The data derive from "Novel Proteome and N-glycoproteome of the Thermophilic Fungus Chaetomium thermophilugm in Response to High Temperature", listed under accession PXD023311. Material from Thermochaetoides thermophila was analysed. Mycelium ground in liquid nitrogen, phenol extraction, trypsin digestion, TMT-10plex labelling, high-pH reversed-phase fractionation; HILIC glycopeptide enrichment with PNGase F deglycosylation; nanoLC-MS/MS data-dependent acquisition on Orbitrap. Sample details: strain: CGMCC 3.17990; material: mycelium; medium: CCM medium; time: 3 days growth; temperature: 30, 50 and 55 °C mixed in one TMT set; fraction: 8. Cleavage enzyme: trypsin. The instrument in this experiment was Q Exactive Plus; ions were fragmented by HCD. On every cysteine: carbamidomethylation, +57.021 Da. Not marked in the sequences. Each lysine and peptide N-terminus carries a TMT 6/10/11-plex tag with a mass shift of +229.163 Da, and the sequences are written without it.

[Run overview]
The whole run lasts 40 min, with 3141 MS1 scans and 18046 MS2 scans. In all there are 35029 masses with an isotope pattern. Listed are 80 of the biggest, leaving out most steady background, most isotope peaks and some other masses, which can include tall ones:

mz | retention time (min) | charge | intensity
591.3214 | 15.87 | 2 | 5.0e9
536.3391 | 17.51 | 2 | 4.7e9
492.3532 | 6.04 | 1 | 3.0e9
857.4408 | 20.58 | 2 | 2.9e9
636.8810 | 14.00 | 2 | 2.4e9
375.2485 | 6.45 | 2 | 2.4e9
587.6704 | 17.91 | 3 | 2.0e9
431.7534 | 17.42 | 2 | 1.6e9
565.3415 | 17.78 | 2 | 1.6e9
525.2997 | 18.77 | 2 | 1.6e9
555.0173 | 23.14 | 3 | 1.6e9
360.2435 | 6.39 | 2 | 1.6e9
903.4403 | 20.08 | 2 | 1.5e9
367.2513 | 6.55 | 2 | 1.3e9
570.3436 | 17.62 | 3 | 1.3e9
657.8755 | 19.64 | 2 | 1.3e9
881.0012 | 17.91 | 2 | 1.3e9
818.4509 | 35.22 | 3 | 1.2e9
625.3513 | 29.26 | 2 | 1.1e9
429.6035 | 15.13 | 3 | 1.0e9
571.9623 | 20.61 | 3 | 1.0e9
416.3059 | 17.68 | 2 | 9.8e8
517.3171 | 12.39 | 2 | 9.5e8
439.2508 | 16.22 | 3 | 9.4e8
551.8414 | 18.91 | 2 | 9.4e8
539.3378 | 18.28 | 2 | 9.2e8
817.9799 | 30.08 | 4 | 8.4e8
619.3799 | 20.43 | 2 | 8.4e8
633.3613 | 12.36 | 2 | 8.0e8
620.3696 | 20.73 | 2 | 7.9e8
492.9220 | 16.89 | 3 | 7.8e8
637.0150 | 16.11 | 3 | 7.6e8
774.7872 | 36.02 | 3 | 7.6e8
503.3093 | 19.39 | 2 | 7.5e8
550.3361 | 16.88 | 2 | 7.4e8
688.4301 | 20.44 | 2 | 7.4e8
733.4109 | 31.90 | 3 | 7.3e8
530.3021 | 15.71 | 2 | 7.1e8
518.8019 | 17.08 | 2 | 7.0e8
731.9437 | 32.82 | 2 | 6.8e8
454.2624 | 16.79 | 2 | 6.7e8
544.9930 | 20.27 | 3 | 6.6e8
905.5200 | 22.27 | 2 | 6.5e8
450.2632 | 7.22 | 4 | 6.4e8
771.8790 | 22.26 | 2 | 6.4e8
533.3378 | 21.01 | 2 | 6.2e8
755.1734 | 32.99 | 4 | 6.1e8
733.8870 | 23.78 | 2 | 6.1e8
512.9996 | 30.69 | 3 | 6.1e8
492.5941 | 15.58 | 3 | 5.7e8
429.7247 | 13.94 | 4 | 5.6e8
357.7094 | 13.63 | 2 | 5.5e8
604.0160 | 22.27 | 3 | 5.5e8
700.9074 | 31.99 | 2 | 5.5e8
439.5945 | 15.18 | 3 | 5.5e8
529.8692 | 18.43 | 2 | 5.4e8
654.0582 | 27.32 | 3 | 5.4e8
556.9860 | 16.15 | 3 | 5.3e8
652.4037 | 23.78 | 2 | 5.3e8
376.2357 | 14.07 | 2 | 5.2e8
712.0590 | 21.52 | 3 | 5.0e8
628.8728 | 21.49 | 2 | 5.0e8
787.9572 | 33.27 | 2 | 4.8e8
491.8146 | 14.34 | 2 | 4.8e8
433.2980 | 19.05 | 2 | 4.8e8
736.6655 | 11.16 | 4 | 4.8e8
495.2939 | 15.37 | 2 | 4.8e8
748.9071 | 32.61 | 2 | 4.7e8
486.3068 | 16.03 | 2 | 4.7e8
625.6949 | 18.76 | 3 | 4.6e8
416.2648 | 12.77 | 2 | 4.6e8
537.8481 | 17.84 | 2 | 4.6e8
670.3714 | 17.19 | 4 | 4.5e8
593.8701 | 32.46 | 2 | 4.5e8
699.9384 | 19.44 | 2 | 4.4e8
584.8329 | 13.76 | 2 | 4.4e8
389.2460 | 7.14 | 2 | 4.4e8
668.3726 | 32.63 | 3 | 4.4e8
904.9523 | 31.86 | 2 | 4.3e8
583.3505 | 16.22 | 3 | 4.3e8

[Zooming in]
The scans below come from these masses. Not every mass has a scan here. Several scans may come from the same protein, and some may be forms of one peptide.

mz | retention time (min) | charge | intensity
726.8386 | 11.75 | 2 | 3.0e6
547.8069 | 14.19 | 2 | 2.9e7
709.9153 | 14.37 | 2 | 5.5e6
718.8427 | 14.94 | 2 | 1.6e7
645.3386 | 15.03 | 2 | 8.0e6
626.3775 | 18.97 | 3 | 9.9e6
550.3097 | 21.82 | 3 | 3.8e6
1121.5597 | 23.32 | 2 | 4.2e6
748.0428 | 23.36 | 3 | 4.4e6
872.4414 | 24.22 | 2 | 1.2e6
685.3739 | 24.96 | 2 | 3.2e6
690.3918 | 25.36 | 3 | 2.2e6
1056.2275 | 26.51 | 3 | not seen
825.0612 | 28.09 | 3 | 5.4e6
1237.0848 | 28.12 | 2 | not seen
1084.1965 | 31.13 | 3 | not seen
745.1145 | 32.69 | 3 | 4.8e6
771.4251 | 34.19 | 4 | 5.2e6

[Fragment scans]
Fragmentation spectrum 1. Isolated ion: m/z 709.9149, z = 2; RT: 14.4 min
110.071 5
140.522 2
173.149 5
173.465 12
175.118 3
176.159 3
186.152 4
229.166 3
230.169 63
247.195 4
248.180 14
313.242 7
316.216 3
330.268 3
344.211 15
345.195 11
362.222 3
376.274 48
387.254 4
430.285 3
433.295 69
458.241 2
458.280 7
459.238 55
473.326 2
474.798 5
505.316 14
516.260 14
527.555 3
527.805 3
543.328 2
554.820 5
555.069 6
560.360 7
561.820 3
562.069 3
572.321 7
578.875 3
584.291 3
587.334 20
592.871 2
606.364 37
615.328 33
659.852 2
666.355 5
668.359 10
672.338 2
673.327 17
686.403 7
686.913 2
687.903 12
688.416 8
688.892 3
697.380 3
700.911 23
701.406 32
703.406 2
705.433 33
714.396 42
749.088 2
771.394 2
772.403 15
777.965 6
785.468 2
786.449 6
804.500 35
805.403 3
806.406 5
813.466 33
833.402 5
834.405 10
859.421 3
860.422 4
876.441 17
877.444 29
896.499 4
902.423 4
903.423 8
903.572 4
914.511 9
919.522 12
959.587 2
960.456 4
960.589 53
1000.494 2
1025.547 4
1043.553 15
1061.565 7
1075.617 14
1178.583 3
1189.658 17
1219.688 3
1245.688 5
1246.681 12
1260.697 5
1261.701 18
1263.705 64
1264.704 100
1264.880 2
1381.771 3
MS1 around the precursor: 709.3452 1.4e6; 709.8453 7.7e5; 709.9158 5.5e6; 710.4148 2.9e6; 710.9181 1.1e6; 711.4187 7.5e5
Best candidate: NDGVVVTEK
Reliability: almost certain, 99%
Source protein: P-type Na(+) transporter (CTHT_0030720, G0S451, Chaetomium thermophilum)
Peak assignments: intact tag (230.169), a1 (316.216), b1 (344.211), y1 (376.274), b2 (459.238), y2 (505.316), b3 (516.260), a4 (587.334), y3 (606.364), b4 (615.328), a5 (686.403), prec-H2O++ (700.911), prec-NH3++ (701.406), y4 (705.433), b5 (714.396), a6 (785.468), y5 (804.500), b6 (813.466), b7-H2O (896.499), y6 (903.572), b7 (914.511), y7 (960.589), b8-H2O (1025.547), b8 (1043.553), y8 (1075.617)

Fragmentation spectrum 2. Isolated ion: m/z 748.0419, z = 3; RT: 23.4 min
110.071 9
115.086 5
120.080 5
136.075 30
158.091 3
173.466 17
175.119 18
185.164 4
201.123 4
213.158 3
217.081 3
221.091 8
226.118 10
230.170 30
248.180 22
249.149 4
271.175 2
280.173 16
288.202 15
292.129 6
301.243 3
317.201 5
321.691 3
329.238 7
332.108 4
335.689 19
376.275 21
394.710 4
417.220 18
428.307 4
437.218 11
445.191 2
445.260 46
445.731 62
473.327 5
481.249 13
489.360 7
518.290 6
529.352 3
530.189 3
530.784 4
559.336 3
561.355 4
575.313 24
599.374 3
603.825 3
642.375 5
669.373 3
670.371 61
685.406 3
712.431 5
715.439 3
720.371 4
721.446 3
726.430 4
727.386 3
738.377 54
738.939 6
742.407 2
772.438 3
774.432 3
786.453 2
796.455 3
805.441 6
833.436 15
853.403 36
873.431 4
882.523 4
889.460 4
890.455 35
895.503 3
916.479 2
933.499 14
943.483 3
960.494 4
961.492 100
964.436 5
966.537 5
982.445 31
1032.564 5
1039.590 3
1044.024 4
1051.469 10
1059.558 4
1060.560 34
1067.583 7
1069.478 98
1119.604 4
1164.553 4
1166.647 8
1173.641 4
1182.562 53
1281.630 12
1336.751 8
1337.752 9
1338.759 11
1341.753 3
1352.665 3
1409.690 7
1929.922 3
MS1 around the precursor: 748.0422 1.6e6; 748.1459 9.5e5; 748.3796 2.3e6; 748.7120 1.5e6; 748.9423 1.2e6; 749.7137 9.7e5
Best candidate: SQPQYGAVLSEDYGTEIR
Reliability: almost certain, 99%
Source protein: Sulfite reductase [NADPH] subunit beta (CTHT_0039450, G0S4A2, Chaetomium thermophilum)
Peak assignments: Imm-Y (136.075), y1-NH3 (158.091), y1 (175.119), int VL-CO (185.164), int LS (201.123), int VL (213.158), int SE (217.081), int YG (221.091), int QP (226.118), intact tag (230.170), y2-NH3 (271.175), y2 (288.202), int QY (292.129), b1 (317.201), int SED (332.108), int LSED (445.191), b2 (445.260), y4 (518.290), y5 (575.313), a4 (642.375), b4 (670.371), y6-H2O (720.371), y6 (738.377), a5 (805.441), b5 (833.436), y7 (853.403), b6-NH3 (873.431), b6 (890.455), a7 (933.499), b7-H2O (943.483), b7 (961.492), y8-H2O (964.436), y8 (982.445), a8 (1032.564), y9-H2O (1051.469), b8 (1060.560), y9 (1069.478), y10-H2O (1164.553), b9 (1173.641), y10 (1182.562), y11 (1281.630), y12 (1352.665), y13 (1409.690)

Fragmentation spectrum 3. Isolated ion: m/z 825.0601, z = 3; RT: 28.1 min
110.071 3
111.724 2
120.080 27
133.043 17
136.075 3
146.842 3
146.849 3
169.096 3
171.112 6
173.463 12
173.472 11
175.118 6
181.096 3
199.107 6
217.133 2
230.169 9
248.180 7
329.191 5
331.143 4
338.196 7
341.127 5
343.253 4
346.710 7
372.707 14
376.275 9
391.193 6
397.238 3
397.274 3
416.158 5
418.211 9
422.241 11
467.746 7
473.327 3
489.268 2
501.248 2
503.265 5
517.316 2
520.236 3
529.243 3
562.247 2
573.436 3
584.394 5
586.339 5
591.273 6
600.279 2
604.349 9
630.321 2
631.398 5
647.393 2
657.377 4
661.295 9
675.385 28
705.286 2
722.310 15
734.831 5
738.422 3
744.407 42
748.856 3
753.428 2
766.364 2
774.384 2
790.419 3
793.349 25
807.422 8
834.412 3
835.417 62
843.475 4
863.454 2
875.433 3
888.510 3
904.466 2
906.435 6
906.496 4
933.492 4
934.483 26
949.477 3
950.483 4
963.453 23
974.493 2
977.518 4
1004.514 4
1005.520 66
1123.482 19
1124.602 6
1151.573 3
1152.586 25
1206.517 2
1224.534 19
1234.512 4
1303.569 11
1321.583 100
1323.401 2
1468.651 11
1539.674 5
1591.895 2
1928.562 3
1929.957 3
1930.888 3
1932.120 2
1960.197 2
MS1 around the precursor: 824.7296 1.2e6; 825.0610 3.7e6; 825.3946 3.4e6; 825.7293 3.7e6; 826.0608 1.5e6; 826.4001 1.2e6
Best candidate: LSSSACVAFPTCGLAMAESER
Reliability: almost certain, 99%
Source protein: Sulfite reductase [NADPH] subunit beta (CTHT_0039450, G0S4A2, Chaetomium thermophilum)
Peak assignments: Imm-F (120.080), Imm-C(cam) (133.043), int VA (171.112), y1 (175.118), int PT-H2O (181.096), int PT (199.107), intact tag (230.169), int ACV (331.143), b1 (343.253), y3 (391.193), int PTCG (416.158), b3 (517.316), y4 (520.236), int PTCGL (529.243), y10++ (562.247), b4-H2O (586.339), y5 (591.273), int PTCGLA (600.279), b4 (604.349), a5 (647.393), b5-H2O (657.377), y12++ (661.295), b5 (675.385), y6-NH3 (705.286), y6 (722.310), y13++ (734.831), y7 (793.349), a6 (807.422), b6 (835.417), y8 (906.435), b7 (934.483), y9 (963.453), b8 (1005.520), y10 (1123.482), b9 (1152.586), y11-H2O (1206.517), y11 (1224.534), y12-H2O (1303.569), y12 (1321.583), y13 (1468.651)

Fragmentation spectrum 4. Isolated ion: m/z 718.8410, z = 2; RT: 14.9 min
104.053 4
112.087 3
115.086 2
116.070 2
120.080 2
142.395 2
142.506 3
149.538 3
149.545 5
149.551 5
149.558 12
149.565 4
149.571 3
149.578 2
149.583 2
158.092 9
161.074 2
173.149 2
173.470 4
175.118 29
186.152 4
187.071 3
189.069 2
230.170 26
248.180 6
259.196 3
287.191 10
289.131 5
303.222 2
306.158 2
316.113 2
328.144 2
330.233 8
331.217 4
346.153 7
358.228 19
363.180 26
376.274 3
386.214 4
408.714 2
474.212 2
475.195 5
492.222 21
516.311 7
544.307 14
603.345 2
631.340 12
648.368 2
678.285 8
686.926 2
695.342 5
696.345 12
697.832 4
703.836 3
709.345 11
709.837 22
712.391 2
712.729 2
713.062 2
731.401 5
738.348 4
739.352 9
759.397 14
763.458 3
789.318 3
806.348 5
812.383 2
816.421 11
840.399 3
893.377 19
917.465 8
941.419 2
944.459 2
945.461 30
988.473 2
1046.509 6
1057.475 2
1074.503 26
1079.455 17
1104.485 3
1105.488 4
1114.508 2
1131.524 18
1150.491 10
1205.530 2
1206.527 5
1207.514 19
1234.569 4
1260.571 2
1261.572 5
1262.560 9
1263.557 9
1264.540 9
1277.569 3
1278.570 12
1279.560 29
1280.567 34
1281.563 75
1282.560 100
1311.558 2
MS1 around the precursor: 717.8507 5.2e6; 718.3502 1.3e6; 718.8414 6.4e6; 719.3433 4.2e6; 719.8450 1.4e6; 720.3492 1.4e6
Best candidate: GAWSQGEEGMR
Reliability: almost certain, 99%
Source protein: P-type Na(+) transporter (CTHT_0030720, G0S451, Chaetomium thermophilum)
Peak assignments: Imm-M (104.053), Imm-R-NH3 (112.087), y1-NH3 (158.092), int GM-CO (161.074), y1 (175.118), int GE (187.071), int GM (189.069), intact tag (230.170), a1 (259.196), b1 (287.191), y2-NH3 (289.131), y2 (306.158), int GEE (316.113), a2 (330.233), y3-NH3 (346.153), b2 (358.228), y3 (363.180), y4-H2O (474.212), y4-NH3 (475.195), y4 (492.222), a3 (516.311), b3 (544.307), a4 (603.345), b4 (631.340), y6 (678.285), prec-H2O++ (709.837), a5 (731.401), b5 (759.397), y7-NH3 (789.318), y7 (806.348), b6 (816.421), y8 (893.377), a7 (917.465), b7 (945.461), a8 (1046.509), b8-NH3 (1057.475), b8 (1074.503), y9 (1079.455), b9 (1131.524), y10 (1150.491), a10 (1234.569), b10 (1262.560), b10 iso1 (1263.557)

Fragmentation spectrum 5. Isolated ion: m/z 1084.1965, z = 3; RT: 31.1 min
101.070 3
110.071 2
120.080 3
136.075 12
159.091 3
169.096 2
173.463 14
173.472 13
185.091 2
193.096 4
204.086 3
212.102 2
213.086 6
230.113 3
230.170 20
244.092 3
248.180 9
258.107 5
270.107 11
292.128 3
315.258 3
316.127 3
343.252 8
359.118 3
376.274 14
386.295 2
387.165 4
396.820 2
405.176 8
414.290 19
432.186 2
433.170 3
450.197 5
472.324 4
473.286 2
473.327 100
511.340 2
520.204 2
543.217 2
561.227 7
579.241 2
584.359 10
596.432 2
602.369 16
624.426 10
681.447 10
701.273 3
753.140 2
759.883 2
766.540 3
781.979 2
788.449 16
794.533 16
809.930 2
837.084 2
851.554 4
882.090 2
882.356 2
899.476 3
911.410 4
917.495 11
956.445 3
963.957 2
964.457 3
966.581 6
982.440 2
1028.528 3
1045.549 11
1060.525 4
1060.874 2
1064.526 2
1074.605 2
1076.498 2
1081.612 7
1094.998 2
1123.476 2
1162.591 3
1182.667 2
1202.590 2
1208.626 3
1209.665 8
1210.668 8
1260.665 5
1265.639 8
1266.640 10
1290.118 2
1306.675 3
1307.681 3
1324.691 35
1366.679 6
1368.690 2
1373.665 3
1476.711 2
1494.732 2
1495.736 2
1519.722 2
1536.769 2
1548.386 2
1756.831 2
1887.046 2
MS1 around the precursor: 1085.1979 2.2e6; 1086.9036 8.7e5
Best candidate: LAPLGLGDDQDPDGYQTGYQEWEPK
Reliability: almost certain, 99%
Source protein: Sulfite reductase [NADPH] subunit beta (CTHT_0039450, G0S4A2, Chaetomium thermophilum)
Peak assignments: Imm-Q (101.070), Imm-Y (136.075), Imm-W (159.091), int AP (169.096), int DP-CO (185.091), int QT-H2O (212.102), int DP (213.086), int QT (230.113), intact tag (230.170), int DQ (244.092), int QE (258.107), int PDG (270.107), int YQ (292.128), a1 (315.258), int EW (316.127), b1 (343.252), int DDQ (359.118), y1 (376.274), a2 (386.295), b2 (414.290), int PDGY (433.170), int GYQT (450.197), y2 (473.327), b3 (511.340), int PDGYQ (561.227), y3-H2O (584.359), a4 (596.432), y3 (602.369), b4 (624.426), b5 (681.447), a6 (766.540), y4 (788.449), b6 (794.533), b7 (851.554), y5-H2O (899.476), y5 (917.495), y14++ (963.957), y14++ iso1 (964.457), b8 (966.581), y6-NH3 (1028.528), y6 (1045.549), y16-H2O++ (1076.498), b9 (1081.612), b10 (1209.665), b10 iso1 (1210.668), y8 (1265.639), y8 iso1 (1266.640), b11-H2O (1306.675), b11-H2O iso1 (1307.681), b11 (1324.691), y9 (1366.679), y10 (1494.732), y10 iso1 (1495.736), b13 (1536.769)

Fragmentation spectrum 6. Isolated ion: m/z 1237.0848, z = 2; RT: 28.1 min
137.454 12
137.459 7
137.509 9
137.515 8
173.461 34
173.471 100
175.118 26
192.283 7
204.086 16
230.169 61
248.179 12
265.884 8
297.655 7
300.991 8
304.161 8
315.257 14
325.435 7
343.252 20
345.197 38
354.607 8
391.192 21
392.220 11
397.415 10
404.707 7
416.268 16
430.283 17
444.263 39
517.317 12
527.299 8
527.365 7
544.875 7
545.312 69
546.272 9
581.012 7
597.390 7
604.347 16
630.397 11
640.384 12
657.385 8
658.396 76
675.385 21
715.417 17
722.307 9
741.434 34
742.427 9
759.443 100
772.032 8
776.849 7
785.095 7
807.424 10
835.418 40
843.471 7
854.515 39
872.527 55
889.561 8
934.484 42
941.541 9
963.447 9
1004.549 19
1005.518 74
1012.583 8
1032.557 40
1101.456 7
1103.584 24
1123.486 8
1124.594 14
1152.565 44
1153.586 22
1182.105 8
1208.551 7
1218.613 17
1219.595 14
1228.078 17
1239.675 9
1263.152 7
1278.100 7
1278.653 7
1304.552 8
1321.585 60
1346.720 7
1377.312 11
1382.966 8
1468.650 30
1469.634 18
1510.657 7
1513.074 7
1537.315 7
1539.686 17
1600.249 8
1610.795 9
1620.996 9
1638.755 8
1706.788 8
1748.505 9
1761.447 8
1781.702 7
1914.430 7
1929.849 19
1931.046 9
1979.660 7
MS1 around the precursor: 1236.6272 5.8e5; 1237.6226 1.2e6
Same neutral mass as scan 3, at another charge and at about the same time. Shared peaks include scan 3's b8, y1, y3, y6, y9, y10, y12 and y13.
Best candidate: LSSSACVAFPTCGLAMAESER
Reliability: almost certain, 99%
Source protein: Sulfite reductase [NADPH] subunit beta (CTHT_0039450, G0S4A2, Chaetomium thermophilum)
Peak assignments: y1 (175.118), intact tag (230.169), y2 (304.161), a1 (315.257), b1 (343.252), y3 (391.192), b2 (430.283), b3 (517.317), b4 (604.347), b5 (675.385), y6 (722.307), a6 (807.424), b6 (835.418), b7 (934.484), y9 (963.447), b8 (1005.518), y10 (1123.486), prec-H2O++ (1228.078), y12-NH3 (1304.552), y12 (1321.585), y13 (1468.650), y14 (1539.686), y15 (1638.755)

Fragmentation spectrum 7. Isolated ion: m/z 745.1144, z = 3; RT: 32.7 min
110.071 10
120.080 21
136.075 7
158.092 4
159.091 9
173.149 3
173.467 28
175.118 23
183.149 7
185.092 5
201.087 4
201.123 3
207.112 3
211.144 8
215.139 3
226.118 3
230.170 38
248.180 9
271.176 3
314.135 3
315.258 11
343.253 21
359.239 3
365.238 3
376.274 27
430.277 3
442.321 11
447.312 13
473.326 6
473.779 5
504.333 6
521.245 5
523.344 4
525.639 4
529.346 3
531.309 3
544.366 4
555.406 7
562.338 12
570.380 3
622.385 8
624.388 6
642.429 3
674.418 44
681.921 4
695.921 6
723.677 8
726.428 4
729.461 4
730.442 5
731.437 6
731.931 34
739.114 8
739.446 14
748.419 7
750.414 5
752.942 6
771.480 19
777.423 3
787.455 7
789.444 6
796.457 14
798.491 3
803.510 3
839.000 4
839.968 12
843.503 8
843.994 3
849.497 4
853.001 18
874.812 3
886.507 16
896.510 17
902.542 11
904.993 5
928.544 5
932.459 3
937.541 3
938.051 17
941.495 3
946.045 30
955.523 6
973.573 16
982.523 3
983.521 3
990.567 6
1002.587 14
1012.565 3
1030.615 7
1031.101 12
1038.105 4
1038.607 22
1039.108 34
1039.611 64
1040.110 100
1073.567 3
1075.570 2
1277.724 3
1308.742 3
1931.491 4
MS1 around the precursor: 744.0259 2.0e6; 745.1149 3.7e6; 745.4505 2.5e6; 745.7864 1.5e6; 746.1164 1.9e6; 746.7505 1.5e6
Best candidate: IVLTDDKFNSIVAAIR
Reliability: almost certain, 99%
Source protein: P-type Na(+) transporter (CTHT_0030720, G0S451, Chaetomium thermophilum)
Peak assignments: Imm-F (120.080), y1-NH3 (158.092), y1 (175.118), int SI (201.123), int LT (215.139), intact tag (230.170), y2-NH3 (271.176), a1 (315.258), b1 (343.253), y3 (359.239), y7++ (365.238), y4 (430.277), b2 (442.321), y5 (529.346), b3 (555.406), b7++ (622.385), y6 (642.429), y10++ (674.418), b8++ (695.921), y7 (729.461), y11++ (731.931), prec-H2O+++ (739.114), prec-H2O+++ iso1 (739.446), b9++ (752.942), b5 (771.480), b10-H2O++ (787.455), y12++ (789.444), b10++ (796.457), y13++ (839.968), y8 (843.503), b11-H2O++ (843.994), b11++ (853.001), b6 (886.507), y14++ (896.510), b12++ (902.542), b13++ (938.051), y15++ (946.045), b14++ (973.573), y9 (990.567)

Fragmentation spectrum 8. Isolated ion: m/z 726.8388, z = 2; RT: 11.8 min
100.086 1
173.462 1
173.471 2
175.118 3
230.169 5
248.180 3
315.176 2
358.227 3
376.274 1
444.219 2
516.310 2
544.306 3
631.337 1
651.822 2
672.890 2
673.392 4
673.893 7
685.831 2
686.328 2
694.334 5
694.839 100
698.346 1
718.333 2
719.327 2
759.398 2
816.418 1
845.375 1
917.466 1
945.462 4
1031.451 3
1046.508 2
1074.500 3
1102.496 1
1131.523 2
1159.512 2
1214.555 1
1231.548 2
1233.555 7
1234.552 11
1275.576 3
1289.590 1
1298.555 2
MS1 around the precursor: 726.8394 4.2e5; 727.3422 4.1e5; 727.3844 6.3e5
Relative to scan 4, the neutral mass is about 16.00 Da heavier. The peaks in common include that scan's b3, b4, b5, b6, b7, b8, b9 and y1.
Best candidate: GAWSQGEEGM[Oxidation]R
Reliability: highly likely, 90%
Source protein: P-type Na(+) transporter (CTHT_0030720, G0S451, Chaetomium thermophilum)
Peak assignments: y1 (175.118), intact tag (230.169), y3-CH4SO (315.176), b2 (358.227), y4-CH4SO (444.219), a3 (516.310), b3 (544.306), b4 (631.337), prec-CH4SO++ (694.839), b5 (759.398), b6 (816.418), y8-CH4SO (845.375), a7 (917.466), b7 (945.462), y9-CH4SO (1031.451), a8 (1046.508), b8 (1074.500), b9 (1131.523), b10-CH4SO (1214.555)

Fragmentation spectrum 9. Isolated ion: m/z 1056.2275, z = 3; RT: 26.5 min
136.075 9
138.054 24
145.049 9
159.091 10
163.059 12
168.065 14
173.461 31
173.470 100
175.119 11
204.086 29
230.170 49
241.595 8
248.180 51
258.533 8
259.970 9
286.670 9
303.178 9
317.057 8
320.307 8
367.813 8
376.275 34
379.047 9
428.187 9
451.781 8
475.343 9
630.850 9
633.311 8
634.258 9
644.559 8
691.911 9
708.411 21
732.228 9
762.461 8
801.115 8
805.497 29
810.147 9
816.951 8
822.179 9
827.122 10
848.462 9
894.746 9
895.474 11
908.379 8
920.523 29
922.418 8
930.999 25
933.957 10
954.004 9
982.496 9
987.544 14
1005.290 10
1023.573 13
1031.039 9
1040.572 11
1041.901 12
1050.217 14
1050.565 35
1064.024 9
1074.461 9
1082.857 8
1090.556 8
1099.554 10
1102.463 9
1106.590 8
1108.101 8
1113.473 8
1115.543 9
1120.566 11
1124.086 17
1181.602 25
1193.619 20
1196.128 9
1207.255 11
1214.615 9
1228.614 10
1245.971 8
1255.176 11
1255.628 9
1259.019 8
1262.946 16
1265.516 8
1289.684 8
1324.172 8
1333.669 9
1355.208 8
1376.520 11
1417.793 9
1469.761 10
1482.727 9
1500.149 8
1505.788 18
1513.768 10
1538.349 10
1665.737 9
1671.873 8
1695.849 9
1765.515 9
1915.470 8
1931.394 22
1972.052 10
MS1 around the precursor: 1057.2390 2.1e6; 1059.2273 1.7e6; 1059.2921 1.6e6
Best candidate: GTIAEELKDESTGAISADN[Deamidated]SQLTK
Reliability: highly likely, 90%
Source protein: Sulfite reductase [NADPH] subunit beta (CTHT_0039450, G0S4A2, Chaetomium thermophilum)
Peak assignments: intact tag (230.170), y1 (376.275), b9++ (708.411), y5 (805.497), b13++ (895.474), y6 (920.523), b14++ (930.999), y16++ (933.957), b15++ (987.544), prec-H2O+++ (1050.217), prec-NH3+++ (1050.565), y8 (1106.590), b18++ (1124.086), b19++ (1181.602), y9 (1193.619), y10-NH3 (1289.684)

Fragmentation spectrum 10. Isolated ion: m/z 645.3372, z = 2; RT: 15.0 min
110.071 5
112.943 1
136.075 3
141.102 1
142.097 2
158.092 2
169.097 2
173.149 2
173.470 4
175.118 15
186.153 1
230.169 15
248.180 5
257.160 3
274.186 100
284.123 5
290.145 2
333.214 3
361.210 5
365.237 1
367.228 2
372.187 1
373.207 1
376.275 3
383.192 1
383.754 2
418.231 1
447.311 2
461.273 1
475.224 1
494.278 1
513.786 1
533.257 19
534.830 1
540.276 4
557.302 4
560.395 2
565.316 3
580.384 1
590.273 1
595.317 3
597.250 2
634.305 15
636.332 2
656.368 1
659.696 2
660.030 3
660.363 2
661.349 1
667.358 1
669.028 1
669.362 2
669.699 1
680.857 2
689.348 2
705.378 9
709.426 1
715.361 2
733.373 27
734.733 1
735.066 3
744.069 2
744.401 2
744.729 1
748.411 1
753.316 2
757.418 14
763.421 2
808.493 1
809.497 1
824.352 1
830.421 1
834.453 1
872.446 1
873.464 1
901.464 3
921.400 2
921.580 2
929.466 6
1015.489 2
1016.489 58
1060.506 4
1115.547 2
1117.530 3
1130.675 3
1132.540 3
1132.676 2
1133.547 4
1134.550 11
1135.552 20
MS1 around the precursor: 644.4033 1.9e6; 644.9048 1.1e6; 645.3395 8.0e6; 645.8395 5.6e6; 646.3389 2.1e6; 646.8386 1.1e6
Best candidate: MGDTVPADVR
Reliability: almost certain, 99%
Source protein: P-type Na(+) transporter (CTHT_0030720, G0S451, Chaetomium thermophilum)
Peak assignments: int PA-CO (141.102), y1-NH3 (158.092), int PA (169.097), y1 (175.118), intact tag (230.169), y2-NH3 (257.160), y2 (274.186), int PAD (284.123), a1 (333.214), b1 (361.210), y3-NH3 (372.187), int VPAD (383.192), b2 (418.231), b3 (533.257), y5-NH3 (540.276), y5 (557.302), b4 (634.305), prec-H2O++ (636.332), y6 (656.368), a5 (705.378), b5-H2O (715.361), b5 (733.373), y7 (757.418), b6 (830.421), y8 (872.446), a7 (873.464), b7 (901.464), y9 (929.466), b8 (1016.489), b9 (1115.547)

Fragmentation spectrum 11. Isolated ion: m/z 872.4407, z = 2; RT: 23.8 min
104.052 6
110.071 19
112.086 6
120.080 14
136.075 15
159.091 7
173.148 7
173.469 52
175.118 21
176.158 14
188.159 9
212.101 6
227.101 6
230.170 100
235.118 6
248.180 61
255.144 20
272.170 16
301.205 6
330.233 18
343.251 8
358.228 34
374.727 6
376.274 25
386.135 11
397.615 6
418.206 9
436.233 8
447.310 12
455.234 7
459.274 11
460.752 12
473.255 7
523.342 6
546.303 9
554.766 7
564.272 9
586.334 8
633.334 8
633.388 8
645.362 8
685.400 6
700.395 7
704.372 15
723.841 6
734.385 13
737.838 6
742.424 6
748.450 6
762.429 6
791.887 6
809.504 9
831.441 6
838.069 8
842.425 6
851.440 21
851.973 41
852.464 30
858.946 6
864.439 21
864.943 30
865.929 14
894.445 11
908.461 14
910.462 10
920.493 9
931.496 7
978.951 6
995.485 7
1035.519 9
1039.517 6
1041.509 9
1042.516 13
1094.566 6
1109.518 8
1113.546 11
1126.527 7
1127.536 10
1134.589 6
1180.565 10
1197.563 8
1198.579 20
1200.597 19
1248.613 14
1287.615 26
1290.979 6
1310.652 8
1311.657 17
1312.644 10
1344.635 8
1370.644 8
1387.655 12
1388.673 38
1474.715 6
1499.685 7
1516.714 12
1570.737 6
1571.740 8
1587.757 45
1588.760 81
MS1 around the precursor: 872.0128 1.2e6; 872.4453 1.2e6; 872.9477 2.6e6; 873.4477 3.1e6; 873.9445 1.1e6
Best candidate: none found

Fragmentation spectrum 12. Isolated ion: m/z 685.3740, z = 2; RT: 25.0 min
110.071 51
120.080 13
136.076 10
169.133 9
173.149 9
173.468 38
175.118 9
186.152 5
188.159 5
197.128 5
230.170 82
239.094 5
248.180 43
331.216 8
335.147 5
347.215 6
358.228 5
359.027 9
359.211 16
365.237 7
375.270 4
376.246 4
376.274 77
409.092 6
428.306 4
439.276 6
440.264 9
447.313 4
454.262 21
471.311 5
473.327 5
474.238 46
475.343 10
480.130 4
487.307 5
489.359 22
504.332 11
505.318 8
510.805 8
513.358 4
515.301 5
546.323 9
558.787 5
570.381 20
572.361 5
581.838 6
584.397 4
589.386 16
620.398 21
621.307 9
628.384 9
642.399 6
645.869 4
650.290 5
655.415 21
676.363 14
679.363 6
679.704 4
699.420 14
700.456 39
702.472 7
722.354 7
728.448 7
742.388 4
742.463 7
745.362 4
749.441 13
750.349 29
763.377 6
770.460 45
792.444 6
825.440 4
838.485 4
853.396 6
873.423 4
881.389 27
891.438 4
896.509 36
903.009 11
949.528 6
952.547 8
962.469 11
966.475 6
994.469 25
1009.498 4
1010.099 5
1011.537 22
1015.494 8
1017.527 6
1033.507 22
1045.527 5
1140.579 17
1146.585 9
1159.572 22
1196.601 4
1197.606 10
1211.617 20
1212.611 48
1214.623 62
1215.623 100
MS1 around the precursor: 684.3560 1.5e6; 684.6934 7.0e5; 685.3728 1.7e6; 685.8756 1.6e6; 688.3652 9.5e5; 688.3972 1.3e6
Best candidate: EDFEMLK
Reliability: almost certain, 99%
Source protein: Carboxypeptidase-like protein (CTHT_0035720, G0S708, Chaetomium thermophilum)
Peak assignments: Imm-F (120.080), intact tag (230.170), a1 (331.216), b1 (359.211), y1 (376.274), b2 (474.238), y2 (489.359), y3 (620.398), b3 (621.307), prec-H2O++ (676.363), a4 (722.354), y4 (749.441), b4 (750.349), a5 (853.396), b5 (881.389), y5 (896.509), a6 (966.475), b6 (994.469), y6 (1011.537)

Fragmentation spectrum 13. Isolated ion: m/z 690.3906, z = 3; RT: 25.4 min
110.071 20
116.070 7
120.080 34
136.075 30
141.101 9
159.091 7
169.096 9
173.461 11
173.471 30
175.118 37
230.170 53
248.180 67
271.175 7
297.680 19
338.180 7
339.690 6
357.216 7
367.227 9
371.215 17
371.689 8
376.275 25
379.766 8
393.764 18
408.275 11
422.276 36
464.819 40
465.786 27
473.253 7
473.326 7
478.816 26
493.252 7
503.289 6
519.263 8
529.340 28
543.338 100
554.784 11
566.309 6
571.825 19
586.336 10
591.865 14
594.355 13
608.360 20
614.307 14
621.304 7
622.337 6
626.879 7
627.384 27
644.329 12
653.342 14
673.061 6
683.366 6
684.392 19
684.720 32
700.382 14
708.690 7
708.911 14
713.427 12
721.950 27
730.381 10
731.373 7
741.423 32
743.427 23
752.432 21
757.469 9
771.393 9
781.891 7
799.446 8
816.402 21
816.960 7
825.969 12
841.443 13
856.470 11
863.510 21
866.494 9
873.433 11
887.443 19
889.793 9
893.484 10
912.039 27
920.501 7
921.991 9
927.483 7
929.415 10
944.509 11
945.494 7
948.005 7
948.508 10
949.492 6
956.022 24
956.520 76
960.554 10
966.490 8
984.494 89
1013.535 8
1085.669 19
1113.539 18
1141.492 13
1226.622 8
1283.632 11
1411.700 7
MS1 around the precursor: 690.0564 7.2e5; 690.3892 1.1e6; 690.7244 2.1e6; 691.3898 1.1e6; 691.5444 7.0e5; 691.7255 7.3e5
Best candidate: KAQGLEPAYSFMIR
Reliability: almost certain, 99%
Source protein: Sulfite reductase [NADPH] subunit beta (CTHT_0039450, G0S4A2, Chaetomium thermophilum)
Peak assignments: Imm-F (120.080), Imm-Y (136.075), y1 (175.118), intact tag (230.170), y2-NH3 (271.175), b3++ (393.764), b4++ (422.276), b5++ (478.816), b6++ (543.338), y4 (566.309), b7++ (591.865), b8++ (627.384), y5 (653.342), prec-H2O+++ (684.392), prec-NH3+++ (684.720), b9++ (708.911), b10-H2O++ (743.427), b10++ (752.432), y6 (816.402), b11-H2O++ (816.960), b11++ (825.969), y7 (887.443), y8-H2O (966.490), y8 (984.494), b6 (1085.669), y9 (1113.539), y10 (1226.622), y11 (1283.632), y12 (1411.700)

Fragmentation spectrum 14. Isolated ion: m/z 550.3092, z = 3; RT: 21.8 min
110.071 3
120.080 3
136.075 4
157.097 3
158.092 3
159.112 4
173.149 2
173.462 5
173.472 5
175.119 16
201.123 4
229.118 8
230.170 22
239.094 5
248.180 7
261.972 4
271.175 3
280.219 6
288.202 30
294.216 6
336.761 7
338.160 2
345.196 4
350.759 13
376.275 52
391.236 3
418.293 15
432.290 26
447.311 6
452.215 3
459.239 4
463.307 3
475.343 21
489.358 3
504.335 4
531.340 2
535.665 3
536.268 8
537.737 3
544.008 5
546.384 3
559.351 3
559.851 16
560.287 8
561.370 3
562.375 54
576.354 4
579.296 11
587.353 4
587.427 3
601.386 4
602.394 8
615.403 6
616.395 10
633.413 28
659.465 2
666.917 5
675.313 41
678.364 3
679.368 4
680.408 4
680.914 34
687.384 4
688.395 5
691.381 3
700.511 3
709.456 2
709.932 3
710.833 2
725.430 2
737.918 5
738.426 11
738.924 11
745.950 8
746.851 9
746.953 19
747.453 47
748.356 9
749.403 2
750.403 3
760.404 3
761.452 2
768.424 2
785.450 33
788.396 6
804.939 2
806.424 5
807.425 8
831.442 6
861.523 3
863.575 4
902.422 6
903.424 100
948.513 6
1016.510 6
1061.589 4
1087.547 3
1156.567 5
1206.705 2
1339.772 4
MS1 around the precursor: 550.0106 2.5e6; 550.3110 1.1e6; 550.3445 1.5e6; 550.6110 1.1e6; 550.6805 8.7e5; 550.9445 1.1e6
Best candidate: DNTDLDLASVK
Reliability: almost certain, 99%
Source protein: Sulfite reductase [NADPH] subunit beta (CTHT_0039450, G0S4A2, Chaetomium thermophilum)
Peak assignments: intact tag (230.170), b1 (345.196), y1 (376.275), b2 (459.239), y2 (475.343), b3 (560.287), y3 (562.375), y4-H2O (615.403), y4 (633.413), b4 (675.313), a5 (760.404), b5 (788.396), y6 (861.523), b6 (903.424), b7 (1016.510), b8 (1087.547), b9-H2O (1156.567)

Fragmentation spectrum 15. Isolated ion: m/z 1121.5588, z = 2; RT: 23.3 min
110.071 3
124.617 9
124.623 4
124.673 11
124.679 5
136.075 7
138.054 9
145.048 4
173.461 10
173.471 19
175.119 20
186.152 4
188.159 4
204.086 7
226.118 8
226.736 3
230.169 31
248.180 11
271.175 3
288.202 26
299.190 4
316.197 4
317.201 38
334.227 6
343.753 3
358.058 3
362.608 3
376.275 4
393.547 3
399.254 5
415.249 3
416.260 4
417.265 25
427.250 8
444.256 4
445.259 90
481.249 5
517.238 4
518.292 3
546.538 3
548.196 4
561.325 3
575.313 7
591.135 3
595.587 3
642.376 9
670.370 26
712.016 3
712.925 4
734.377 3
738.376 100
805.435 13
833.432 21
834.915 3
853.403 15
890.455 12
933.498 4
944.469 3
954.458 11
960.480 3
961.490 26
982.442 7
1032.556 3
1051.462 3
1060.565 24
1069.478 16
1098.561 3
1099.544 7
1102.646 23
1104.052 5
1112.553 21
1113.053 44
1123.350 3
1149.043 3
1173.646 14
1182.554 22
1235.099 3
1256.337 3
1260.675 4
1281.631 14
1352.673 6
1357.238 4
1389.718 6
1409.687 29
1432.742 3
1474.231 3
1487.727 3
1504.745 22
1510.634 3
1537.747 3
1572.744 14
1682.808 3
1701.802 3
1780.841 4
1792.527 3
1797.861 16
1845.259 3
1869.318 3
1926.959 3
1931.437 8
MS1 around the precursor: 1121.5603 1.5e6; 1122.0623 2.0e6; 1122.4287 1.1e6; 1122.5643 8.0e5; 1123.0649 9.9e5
The same neutral mass as scan 2, in a different charge state and at about the same time. Recurring here: scan 2's y6, y7, y8, y9, y10, y11, y12 and y13.
Best candidate: SQPQYGAVLSEDYGTEIR
Reliability: almost certain, 99%
Source protein: Sulfite reductase [NADPH] subunit beta (CTHT_0039450, G0S4A2, Chaetomium thermophilum)
Peak assignments: Imm-Y (136.075), y1 (175.119), int QP (226.118), intact tag (230.169), y2-NH3 (271.175), y2 (288.202), b1 (317.201), a2 (417.265), b2-H2O (427.250), b2 (445.259), int QPQY (517.238), y4 (518.292), y5 (575.313), a4 (642.376), b4 (670.370), y6 (738.376), a5 (805.435), b5 (833.432), y7 (853.403), b6 (890.455), a7 (933.498), b7-NH3 (944.469), y17-H2O++ (954.458), b7 (961.490), y8 (982.442), y9-H2O (1051.462), b8 (1060.565), y9 (1069.478), prec-H2O++ (1112.553), prec-NH3++ (1113.053), b9 (1173.646), y10 (1182.554), b10 (1260.675), y11 (1281.631), y12 (1352.673), b11 (1389.718), y13 (1409.687), b12-NH3 (1487.727), b12 (1504.745), y14 (1572.744), y15-H2O (1682.808), y16-NH3 (1780.841), y16 (1797.861)

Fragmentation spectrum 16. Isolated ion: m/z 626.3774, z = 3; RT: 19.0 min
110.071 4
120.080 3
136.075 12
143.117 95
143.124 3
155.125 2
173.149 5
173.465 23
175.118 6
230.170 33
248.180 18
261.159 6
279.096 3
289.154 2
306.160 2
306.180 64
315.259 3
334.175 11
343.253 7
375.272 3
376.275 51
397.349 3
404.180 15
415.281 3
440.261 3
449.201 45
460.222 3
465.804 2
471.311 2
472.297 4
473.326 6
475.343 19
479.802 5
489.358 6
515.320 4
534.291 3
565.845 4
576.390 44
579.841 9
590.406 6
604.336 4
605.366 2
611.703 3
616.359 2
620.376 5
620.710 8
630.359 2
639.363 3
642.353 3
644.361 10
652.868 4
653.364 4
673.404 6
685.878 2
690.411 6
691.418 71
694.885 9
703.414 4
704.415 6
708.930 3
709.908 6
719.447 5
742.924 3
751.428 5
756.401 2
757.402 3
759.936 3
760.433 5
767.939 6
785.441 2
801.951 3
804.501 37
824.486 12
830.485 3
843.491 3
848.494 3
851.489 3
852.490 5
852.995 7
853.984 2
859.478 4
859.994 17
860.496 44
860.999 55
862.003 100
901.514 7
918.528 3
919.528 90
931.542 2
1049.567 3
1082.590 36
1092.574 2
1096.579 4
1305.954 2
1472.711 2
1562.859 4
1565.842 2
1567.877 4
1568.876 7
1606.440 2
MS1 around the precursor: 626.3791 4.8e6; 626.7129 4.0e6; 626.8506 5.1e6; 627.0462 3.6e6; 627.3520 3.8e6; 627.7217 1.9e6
Best candidate: IEKEAEETLK
Reliability: almost certain, 99%
Source protein: Uncharacterized protein (CTHT_0042410, G0SAI5, Chaetomium thermophilum)
Peak assignments: intact tag (230.170), a1 (315.259), b1 (343.253), y1 (376.275), b3++ (415.281), b2 (472.297), b4++ (479.802), y2 (489.358), b5++ (515.320), b6++ (579.841), y3 (590.406), prec-H2O+++ (620.376), prec-H2O+++ iso1 (620.710), b7++ (644.361), b8-H2O++ (685.878), b8++ (694.885), y8++ (703.414), y4 (719.447), b9++ (751.428), y9++ (767.939), y5-H2O (830.485), y5 (848.494), y6-H2O (901.514), y6 (919.528)

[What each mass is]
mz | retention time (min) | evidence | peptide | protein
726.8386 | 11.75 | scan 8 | GAWSQGEEGM[Oxidation]R | P-type Na(+) transporter (G0S451)
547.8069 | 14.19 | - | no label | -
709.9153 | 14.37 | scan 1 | NDGVVVTEK | P-type Na(+) transporter (G0S451)
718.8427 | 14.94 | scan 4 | GAWSQGEEGMR | P-type Na(+) transporter (G0S451)
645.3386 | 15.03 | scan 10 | MGDTVPADVR | P-type Na(+) transporter (G0S451)
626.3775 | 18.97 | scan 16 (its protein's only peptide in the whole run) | IEKEAEETLK | Uncharacterized protein (G0SAI5) (rests on one peptide)
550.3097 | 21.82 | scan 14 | DNTDLDLASVK | Sulfite reductase [NADPH] subunit beta (G0S4A2)
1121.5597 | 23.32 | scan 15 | SQPQYGAVLSEDYGTEIR | Sulfite reductase [NADPH] subunit beta (G0S4A2)
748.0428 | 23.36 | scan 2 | SQPQYGAVLSEDYGTEIR | Sulfite reductase [NADPH] subunit beta (G0S4A2)
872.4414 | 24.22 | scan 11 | no label | -
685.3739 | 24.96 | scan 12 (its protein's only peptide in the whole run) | EDFEMLK | Carboxypeptidase-like protein (G0S708) (rests on one peptide)
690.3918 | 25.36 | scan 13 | KAQGLEPAYSFMIR | Sulfite reductase [NADPH] subunit beta (G0S4A2)
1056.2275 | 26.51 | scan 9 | GTIAEELKDESTGAISADN[Deamidated]SQLTK | Sulfite reductase [NADPH] subunit beta (G0S4A2)
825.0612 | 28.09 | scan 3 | LSSSACVAFPTCGLAMAESER | Sulfite reductase [NADPH] subunit beta (G0S4A2)
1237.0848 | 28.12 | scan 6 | LSSSACVAFPTCGLAMAESER | Sulfite reductase [NADPH] subunit beta (G0S4A2)
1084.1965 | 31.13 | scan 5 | LAPLGLGDDQDPDGYQTGYQEWEPK | Sulfite reductase [NADPH] subunit beta (G0S4A2)
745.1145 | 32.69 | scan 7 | IVLTDDKFNSIVAAIR | P-type Na(+) transporter (G0S451)
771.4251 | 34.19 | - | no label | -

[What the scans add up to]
- Scans 1, 4, 7, 8 and 10: 4 peptides of P-type Na(+) transporter (CTHT_0030720, G0S451, Chaetomium thermophilum). These scans cover residues 148-157, 626-634, 811-826 and 1089-1099 of its 1158 residues.
- Scans 2, 3, 5, 6, 9, 13, 14 and 15: 6 peptides of Sulfite reductase [NADPH] subunit beta (CTHT_0039450, G0S4A2, Chaetomium thermophilum). These scans cover residues 754-771, 867-877, 917-941, 975-998, 1015-1028 and 1383-1403 of its 1532 residues.